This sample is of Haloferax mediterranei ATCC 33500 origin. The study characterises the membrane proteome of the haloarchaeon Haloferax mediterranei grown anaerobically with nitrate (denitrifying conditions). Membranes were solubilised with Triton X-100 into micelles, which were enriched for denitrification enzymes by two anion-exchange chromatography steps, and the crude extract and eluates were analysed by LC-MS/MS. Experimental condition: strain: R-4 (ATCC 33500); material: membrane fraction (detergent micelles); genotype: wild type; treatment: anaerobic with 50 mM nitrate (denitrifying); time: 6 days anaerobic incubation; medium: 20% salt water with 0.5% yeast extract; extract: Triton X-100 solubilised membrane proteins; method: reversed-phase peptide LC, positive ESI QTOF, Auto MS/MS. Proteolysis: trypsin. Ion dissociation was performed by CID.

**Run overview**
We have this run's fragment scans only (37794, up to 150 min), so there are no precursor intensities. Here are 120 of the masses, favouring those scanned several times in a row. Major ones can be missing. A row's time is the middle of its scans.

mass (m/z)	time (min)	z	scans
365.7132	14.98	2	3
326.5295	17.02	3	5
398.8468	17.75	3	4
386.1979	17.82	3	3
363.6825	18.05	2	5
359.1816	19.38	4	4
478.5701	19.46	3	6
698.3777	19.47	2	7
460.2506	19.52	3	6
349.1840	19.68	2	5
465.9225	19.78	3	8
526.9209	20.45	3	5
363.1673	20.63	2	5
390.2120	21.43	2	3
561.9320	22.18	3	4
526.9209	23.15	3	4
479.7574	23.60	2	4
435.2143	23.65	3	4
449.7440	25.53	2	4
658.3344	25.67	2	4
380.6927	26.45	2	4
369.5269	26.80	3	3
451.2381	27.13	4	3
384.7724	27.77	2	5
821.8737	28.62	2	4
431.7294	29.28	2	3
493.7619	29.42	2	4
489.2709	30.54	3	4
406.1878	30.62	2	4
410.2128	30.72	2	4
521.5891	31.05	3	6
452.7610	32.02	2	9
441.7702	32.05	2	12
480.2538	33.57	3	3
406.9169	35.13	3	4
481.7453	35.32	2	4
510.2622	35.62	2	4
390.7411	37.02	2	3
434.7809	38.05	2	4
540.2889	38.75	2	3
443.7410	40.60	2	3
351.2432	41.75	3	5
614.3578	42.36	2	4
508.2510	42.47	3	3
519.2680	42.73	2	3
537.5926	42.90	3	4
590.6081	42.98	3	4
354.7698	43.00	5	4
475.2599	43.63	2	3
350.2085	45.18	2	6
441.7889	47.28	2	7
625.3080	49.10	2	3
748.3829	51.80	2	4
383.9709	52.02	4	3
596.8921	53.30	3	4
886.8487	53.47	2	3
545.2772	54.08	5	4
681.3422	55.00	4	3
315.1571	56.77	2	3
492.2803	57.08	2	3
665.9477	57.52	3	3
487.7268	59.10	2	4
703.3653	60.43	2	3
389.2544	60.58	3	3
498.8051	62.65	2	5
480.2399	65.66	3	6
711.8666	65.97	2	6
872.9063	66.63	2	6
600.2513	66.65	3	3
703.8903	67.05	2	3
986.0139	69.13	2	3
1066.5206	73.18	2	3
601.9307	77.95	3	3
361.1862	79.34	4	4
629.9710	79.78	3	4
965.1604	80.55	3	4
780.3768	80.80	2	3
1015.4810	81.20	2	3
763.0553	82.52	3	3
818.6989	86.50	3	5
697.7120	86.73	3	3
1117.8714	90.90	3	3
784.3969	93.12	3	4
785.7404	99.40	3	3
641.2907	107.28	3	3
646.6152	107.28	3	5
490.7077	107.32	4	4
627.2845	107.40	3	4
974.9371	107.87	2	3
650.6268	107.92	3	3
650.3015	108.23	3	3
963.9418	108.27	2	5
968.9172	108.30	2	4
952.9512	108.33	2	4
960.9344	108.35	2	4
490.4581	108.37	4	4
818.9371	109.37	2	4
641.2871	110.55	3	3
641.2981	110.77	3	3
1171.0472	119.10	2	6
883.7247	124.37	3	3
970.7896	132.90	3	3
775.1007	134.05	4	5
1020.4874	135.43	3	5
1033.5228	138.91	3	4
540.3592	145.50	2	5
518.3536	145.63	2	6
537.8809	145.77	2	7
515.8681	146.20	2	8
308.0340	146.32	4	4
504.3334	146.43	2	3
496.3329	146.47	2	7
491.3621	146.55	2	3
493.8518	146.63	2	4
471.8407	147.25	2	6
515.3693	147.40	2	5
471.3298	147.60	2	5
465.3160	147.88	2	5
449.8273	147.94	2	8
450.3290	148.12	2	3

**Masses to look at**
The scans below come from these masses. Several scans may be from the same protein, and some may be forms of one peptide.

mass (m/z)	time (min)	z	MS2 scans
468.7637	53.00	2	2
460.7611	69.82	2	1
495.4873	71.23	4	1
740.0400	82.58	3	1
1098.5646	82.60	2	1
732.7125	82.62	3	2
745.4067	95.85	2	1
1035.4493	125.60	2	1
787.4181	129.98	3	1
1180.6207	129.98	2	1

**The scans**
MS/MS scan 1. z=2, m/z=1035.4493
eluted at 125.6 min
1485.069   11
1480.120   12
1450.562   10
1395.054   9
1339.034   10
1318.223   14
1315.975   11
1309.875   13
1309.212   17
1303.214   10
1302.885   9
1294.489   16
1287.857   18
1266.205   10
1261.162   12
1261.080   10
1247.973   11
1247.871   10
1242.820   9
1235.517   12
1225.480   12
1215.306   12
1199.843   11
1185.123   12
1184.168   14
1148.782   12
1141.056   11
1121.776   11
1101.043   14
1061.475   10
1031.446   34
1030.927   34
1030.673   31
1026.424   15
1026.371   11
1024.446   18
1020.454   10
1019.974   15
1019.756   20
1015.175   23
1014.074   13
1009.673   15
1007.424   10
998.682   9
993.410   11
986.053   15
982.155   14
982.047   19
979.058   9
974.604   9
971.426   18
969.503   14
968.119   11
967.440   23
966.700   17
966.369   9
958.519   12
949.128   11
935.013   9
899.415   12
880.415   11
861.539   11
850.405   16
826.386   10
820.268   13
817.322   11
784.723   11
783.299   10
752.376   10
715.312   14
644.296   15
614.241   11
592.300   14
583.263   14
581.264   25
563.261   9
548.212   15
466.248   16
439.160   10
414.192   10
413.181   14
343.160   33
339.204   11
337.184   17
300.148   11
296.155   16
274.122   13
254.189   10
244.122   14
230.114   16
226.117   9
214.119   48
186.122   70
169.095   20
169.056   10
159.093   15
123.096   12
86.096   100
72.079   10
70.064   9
Ions assigned: none
Proposed peptides: unidentified

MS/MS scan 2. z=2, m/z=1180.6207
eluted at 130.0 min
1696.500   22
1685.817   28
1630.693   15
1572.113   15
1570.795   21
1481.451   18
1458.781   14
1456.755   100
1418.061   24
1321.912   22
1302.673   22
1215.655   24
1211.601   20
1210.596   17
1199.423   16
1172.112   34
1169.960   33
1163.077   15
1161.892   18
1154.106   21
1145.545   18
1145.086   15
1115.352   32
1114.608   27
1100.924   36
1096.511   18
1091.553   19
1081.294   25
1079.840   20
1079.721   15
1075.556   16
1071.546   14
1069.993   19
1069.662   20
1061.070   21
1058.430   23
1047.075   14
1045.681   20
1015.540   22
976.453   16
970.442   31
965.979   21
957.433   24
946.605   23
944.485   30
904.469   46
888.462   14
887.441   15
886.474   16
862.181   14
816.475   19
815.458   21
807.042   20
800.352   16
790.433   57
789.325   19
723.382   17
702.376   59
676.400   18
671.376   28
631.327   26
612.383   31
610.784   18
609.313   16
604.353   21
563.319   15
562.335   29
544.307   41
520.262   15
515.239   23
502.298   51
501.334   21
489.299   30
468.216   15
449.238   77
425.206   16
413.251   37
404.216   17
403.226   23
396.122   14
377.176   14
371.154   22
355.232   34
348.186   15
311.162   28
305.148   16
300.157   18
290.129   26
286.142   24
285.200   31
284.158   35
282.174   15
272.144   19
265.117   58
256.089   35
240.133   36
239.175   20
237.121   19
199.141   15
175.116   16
Ions assigned:
  175.116 y1
  237.121 a2
  265.117 b2
  403.226 y3
  449.238 b4
  502.298 y4
  544.307 b5-H2O
  702.376 y6
  790.433 b7
  815.458 y7
  886.474 b8-H2O
  887.441 b8-NH3
  904.469 b8
  1015.540 y9
  1114.608 y10
  1172.112 precursor-NH3^2+
  1215.655 y11
  1302.673 y12
  1456.755 y14
  1570.795 y15
  1685.817 y16
Proposed peptides:
1. TYLALLDNPGSTVAELAEVLDR (confidence 0.99)

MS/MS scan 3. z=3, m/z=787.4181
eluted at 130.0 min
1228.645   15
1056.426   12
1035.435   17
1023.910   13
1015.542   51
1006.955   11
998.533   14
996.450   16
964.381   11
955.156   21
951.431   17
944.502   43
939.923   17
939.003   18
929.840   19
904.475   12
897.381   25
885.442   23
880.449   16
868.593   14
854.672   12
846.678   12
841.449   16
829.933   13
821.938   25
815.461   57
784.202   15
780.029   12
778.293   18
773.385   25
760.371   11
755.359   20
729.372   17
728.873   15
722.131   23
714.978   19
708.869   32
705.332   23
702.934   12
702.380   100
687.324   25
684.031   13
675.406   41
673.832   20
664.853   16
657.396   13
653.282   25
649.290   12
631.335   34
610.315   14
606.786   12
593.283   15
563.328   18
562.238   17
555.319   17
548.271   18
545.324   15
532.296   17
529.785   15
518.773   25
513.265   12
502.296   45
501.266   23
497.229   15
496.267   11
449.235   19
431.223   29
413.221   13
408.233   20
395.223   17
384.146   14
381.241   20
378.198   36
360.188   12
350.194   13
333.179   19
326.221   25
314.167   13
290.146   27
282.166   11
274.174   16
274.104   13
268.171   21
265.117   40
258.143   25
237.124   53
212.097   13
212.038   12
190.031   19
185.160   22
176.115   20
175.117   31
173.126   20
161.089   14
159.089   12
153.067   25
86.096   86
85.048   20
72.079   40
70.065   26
Same neutral mass as scan 2, in a different charge state and at about the same time. Recurring here: that scan's b2, b4, b8, y1, y4, y6, y7 and y9.
Ions assigned:
  70.065 imm. P
  72.079 imm. V
  86.096 imm. L/I
  175.117 y1
  237.124 a2
  265.117 b2
  290.146 y2
  360.188 b3-H2O
  378.198 b3
  408.233 y7^2+
  431.223 b4-H2O
  449.235 b4
  502.296 y4
  513.265 int(PGSTVA)
  631.335 y5
  657.396 b6-H2O
  675.406 b6
  702.380 y6
  728.873 y14^2+
  729.372 y14^2+ isotope
  815.461 y7
  904.475 b8
  944.502 y8
  1015.542 y9
Proposed peptides:
1. TYLALLDNPGSTVAELAEVLDR (confidence 0.99)

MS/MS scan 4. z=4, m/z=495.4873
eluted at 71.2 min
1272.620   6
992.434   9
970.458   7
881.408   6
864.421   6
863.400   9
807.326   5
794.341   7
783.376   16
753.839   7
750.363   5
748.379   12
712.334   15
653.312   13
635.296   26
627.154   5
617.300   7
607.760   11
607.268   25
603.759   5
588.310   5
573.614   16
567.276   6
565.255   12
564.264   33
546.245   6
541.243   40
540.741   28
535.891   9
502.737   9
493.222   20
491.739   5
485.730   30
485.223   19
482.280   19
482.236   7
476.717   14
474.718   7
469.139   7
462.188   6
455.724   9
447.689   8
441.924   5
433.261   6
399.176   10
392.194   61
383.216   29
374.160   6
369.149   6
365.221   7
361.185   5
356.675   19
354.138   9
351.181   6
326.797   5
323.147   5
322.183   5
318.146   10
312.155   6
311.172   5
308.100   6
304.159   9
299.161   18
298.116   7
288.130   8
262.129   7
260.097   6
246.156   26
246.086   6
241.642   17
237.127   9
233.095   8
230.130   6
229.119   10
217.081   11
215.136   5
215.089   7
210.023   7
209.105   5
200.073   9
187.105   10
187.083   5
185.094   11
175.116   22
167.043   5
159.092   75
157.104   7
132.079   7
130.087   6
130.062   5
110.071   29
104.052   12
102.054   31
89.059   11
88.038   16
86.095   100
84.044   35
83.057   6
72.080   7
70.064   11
Ions assigned:
  72.080 imm. V
  84.044 imm. E-H2O
  86.095 imm. L/I
  102.054 a1
  104.052 imm. M
  110.071 imm. H
  159.092 imm. W
  175.116 y1
  209.105 int(HA)
  229.119 int(LD)
  233.095 a2
  241.642 y4^2+
  246.156 y2
  299.161 y5^2+
  318.146 b6-H2O^2+
  356.675 y6^2+
  383.216 y3
  392.194 y7^2+
  476.717 y8-NH3^2+
  482.280 y4
  485.223 y8^2+
  493.222 b4-H2O
  540.741 y9-H2O^2+
  541.243 y9-NH3^2+
  564.264 b5-H2O
  573.614 y15^3+
  607.268 y10^2+
  617.300 y16^3+
  635.296 b6-H2O
  653.312 b6
  712.334 y6
  748.379 b7-H2O
  783.376 y7
  863.400 b8-H2O
  881.408 b8
  992.434 b9-H2O
Proposed peptides:
1. EMLHAALDEWADDVHAR (confidence 0.99)

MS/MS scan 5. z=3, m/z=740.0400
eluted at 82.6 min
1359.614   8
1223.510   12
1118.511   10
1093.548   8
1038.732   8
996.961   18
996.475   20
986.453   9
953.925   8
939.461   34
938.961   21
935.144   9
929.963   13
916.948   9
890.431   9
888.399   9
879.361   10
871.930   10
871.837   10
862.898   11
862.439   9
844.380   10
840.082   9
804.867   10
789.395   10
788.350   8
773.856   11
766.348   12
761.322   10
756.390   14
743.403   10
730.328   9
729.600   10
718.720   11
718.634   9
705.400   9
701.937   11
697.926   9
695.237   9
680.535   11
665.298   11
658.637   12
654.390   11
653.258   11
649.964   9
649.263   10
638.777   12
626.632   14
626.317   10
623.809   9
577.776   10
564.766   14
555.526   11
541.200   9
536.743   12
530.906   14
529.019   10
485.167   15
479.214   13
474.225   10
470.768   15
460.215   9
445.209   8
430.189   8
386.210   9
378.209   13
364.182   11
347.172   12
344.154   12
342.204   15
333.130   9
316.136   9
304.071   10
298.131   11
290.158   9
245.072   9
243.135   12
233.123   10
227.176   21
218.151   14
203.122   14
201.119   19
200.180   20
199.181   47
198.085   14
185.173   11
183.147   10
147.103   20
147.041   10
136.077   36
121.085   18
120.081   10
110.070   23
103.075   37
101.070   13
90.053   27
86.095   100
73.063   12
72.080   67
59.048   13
Ions assigned: none
Proposed peptides: no peptide assigned

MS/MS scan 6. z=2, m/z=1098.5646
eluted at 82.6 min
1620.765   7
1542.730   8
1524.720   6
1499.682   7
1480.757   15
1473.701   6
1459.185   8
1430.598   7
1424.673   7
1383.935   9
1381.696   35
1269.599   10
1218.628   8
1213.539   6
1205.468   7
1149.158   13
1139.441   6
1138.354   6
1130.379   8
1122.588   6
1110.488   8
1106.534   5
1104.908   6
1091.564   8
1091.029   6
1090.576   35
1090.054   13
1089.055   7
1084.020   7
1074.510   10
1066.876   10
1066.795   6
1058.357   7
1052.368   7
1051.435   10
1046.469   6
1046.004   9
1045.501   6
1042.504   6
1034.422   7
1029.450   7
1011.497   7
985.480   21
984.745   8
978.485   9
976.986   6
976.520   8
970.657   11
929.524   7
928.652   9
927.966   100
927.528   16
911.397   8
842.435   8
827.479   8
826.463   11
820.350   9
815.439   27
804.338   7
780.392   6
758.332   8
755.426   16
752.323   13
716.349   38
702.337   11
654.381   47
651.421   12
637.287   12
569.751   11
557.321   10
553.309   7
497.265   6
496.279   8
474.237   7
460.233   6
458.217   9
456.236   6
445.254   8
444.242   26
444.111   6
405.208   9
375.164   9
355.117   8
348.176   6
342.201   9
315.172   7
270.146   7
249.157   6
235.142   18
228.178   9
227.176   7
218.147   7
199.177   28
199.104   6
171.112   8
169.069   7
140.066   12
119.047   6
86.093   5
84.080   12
Ions assigned:
  84.080 imm. K-NH3
  86.093 imm. L/I
  199.177 a2
  218.147 y2
  227.176 b2
  270.146 int(ATP)
  342.201 b3
  375.164 int(PGGY)
  444.242 y4
  496.279 b5
  557.321 y5
  654.381 y6
  716.349 b7
  755.426 y7
  815.439 b8
  826.463 y8
  927.528 y9
  927.966 y17^2+
  978.485 b9
  985.480 y18^2+
  1090.054 precursor-NH3^2+
  1090.576 y10
  1106.534 b10
  1218.628 y11
  1269.599 b11
  1381.696 y12
  1424.673 b13-NH3
  1480.757 y13
  1524.720 b14-H2O
  1542.730 b14
Proposed peptides:
1. LLDPGGYVYQYTATPLPEAK (confidence 0.99)

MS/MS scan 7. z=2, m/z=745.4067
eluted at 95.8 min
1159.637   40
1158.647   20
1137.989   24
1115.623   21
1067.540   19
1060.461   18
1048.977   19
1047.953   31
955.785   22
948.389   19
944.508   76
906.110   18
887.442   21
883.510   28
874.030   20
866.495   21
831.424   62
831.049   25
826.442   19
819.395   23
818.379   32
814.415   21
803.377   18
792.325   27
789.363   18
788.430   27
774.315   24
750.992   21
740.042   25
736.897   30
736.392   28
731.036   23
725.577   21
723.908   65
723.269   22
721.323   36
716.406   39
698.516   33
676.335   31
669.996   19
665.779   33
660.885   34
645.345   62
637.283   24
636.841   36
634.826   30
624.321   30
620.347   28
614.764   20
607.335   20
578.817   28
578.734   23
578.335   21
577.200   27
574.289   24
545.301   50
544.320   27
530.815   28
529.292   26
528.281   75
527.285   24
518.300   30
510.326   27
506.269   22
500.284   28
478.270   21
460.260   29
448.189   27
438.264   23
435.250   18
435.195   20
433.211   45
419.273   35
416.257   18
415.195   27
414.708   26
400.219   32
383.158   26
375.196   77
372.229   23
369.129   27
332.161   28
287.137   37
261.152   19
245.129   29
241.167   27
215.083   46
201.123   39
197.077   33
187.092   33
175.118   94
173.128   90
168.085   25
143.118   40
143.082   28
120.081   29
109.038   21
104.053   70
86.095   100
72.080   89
Ions assigned:
  86.095 imm. L/I
  104.053 imm. M
  173.128 a2
  175.118 y1
  201.123 b2
  287.137 y2-NH3
  332.161 b3
  375.196 y3
  400.219 int(LDK(carb))
  415.195 b4-H2O
  433.211 b4
  527.285 y5-H2O
  528.281 b5-H2O
  529.292 y9^2+
  545.301 y5
  636.841 y11-NH3^2+
  645.345 y11^2+
  716.406 y6
  736.392 precursor-H2O^2+
  736.897 precursor-NH3^2+
  814.415 y7-NH3
  831.424 y7
  944.508 y8
  1115.623 b10
  1158.647 y10
Proposed peptides:
1. SLMTLLDK(carb)GLAER (confidence 0.90)

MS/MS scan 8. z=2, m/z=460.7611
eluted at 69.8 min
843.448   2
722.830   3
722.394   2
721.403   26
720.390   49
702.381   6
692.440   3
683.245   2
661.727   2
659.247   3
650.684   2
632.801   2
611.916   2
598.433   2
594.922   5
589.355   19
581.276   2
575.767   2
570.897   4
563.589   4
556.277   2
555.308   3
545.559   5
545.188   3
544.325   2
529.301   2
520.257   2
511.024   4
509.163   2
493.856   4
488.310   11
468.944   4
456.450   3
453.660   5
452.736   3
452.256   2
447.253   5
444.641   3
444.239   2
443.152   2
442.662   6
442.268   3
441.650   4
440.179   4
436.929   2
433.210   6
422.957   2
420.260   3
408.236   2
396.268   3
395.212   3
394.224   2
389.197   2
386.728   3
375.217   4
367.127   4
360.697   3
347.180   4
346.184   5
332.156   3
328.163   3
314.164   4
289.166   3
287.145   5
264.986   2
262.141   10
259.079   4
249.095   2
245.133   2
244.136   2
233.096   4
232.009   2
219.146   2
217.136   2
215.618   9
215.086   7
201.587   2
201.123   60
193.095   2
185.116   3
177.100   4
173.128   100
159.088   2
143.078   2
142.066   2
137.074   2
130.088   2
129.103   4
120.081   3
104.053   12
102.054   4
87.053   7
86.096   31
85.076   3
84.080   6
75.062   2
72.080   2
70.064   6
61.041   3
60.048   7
Relative to scan 7, the neutral mass is about 569.29 Da lighter. Recurring here: that scan's b2 and b4. Moved by the same mass, divided by the ion's charge: scan 7's y7 to 262.141 (y2 here), y8 to 375.217 (y3 here), y10 to 589.355 (y5 here), y11^2+ to 360.697 (y6^2+ here).
Ions assigned:
  84.080 imm. K-NH3
  86.096 imm. L/I
  104.053 imm. M
  129.103 y1-H2O
  130.088 y1-NH3
  173.128 a2
  201.123 b2
  215.086 int(MT-H2O)
  217.136 int(LM-CO)
  233.096 int(MT)
  245.133 int(LM)
  262.141 y2
  360.697 y6^2+
  375.217 y3
  408.236 y7-H2O^2+
  433.210 b4
  488.310 y4
  589.355 y5
  702.381 y6-H2O
  720.390 y6
Proposed peptides:
1. SLMTLLDK (confidence 0.95)

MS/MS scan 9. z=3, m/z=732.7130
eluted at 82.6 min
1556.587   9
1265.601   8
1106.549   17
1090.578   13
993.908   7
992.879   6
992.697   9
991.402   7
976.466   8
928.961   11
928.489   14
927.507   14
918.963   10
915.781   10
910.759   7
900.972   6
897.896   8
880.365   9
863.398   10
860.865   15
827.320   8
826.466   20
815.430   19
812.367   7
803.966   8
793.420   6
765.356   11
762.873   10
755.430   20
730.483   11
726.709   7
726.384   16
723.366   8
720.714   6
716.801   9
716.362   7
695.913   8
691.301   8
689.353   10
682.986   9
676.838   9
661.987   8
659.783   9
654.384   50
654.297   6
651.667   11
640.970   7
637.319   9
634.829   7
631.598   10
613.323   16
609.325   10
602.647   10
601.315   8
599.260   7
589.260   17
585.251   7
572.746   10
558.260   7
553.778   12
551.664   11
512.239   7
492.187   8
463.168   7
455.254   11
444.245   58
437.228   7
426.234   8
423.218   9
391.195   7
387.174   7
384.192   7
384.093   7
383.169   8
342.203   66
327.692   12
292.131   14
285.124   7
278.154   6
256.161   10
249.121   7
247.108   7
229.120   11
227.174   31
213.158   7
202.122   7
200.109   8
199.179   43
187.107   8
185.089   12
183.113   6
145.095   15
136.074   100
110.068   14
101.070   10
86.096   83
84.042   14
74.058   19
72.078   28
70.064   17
The same neutral mass as scan 6, at another charge and at about the same time. The peaks in common include that scan's b8, b10, y4, y6, y7, y8, y9 and y10.
Ions assigned:
  70.064 imm. P
  86.096 imm. L/I
  101.070 imm. Q
  136.074 imm. Y
  199.179 a2
  227.174 b2
  229.120 int(LD)
  292.131 int(YQ)
  327.692 y6^2+
  342.203 b3
  391.195 int(VYQ)
  426.234 y4-H2O
  444.245 y4
  455.254 y9-H2O^2+
  654.384 y6
  716.362 b7
  726.709 precursor-H2O^3+
  755.430 y7
  815.430 b8
  826.466 y8
  918.963 y17-H2O^2+
  927.507 y9
  1090.578 y10
  1106.549 b10
Proposed peptides:
1. LLDPGGYVYQYTATPLPEAK (confidence 0.99)

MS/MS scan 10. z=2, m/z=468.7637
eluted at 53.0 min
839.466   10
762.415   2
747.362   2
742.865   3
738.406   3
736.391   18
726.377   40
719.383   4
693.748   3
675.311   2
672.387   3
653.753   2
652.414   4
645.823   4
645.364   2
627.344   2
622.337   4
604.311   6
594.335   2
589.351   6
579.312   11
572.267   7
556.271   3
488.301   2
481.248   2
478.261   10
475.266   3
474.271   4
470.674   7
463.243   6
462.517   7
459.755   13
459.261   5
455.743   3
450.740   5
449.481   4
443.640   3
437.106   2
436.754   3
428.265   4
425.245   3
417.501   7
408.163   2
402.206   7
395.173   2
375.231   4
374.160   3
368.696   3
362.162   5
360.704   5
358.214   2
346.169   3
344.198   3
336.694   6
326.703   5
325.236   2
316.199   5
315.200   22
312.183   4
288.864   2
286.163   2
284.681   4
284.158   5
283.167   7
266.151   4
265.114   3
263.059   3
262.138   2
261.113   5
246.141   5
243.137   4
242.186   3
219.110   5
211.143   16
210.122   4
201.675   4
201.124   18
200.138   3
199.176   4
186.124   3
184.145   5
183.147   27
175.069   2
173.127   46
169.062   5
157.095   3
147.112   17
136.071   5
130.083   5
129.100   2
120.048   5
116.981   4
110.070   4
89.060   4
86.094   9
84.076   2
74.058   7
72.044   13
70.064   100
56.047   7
Against scan 8, the neutral mass is about 16.01 Da heavier. The peaks in common include scan 8's b2, y2, y4 and y5. Moved by the same mass, divided by the ion's charge: that scan's y6 to 736.391, y6^2+ to 368.696.
Ions assigned:
  86.094 imm. L/I
  147.112 y1
  173.127 a2
  201.124 b2
  262.138 y2
  284.158 b3-CH4SO
  368.696 y6^2+
  375.231 y3
  425.245 y7^2+
  436.754 precursor-CH4SO^2+
  459.755 precursor-H2O^2+
  488.301 y4
  589.351 y5
  672.387 y6-CH4SO
  736.391 y6
Proposed peptides:
1. SLM(ox)TLLDK (confidence 0.90)
Probable second peptide in the scan: PLFTYPAK, 2+, precursor 468.76. Ions: b2 211.143, y3 315.200, b3 358.214, b4 459.261, y4 478.261, y5 579.312, y6 726.377, y7 839.466

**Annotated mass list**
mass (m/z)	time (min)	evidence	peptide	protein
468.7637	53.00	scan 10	SLM(ox)TLLDK	MarR family transcriptional regulator (I3R8R6)
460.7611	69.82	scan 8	SLMTLLDK	MarR family transcriptional regulator (I3R8R6)
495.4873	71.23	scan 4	EMLHAALDEWADDVHAR	MarR family transcriptional regulator (I3R8R6)
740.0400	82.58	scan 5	unknown	-
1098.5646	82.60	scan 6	LLDPGGYVYQYTATPLPEAK	MarR family transcriptional regulator (I3R8R6)
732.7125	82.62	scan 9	LLDPGGYVYQYTATPLPEAK	MarR family transcriptional regulator (I3R8R6)
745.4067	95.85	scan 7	SLMTLLDK(carb)GLAER	MarR family transcriptional regulator (I3R8R6)
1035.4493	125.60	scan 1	unknown	-
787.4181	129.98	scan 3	TYLALLDNPGSTVAELAEVLDR	MarR family transcriptional regulator (I3R8R6)
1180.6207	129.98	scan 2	TYLALLDNPGSTVAELAEVLDR	MarR family transcriptional regulator (I3R8R6)

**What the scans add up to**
- Scans 2, 3, 4, 6, 7, 8, 9 and 10: 5 peptides of MarR family transcriptional regulator (HFX_2962, I3R8R6). These scans cover residues 35-56, 64-76 and 80-116 of its 122 residues.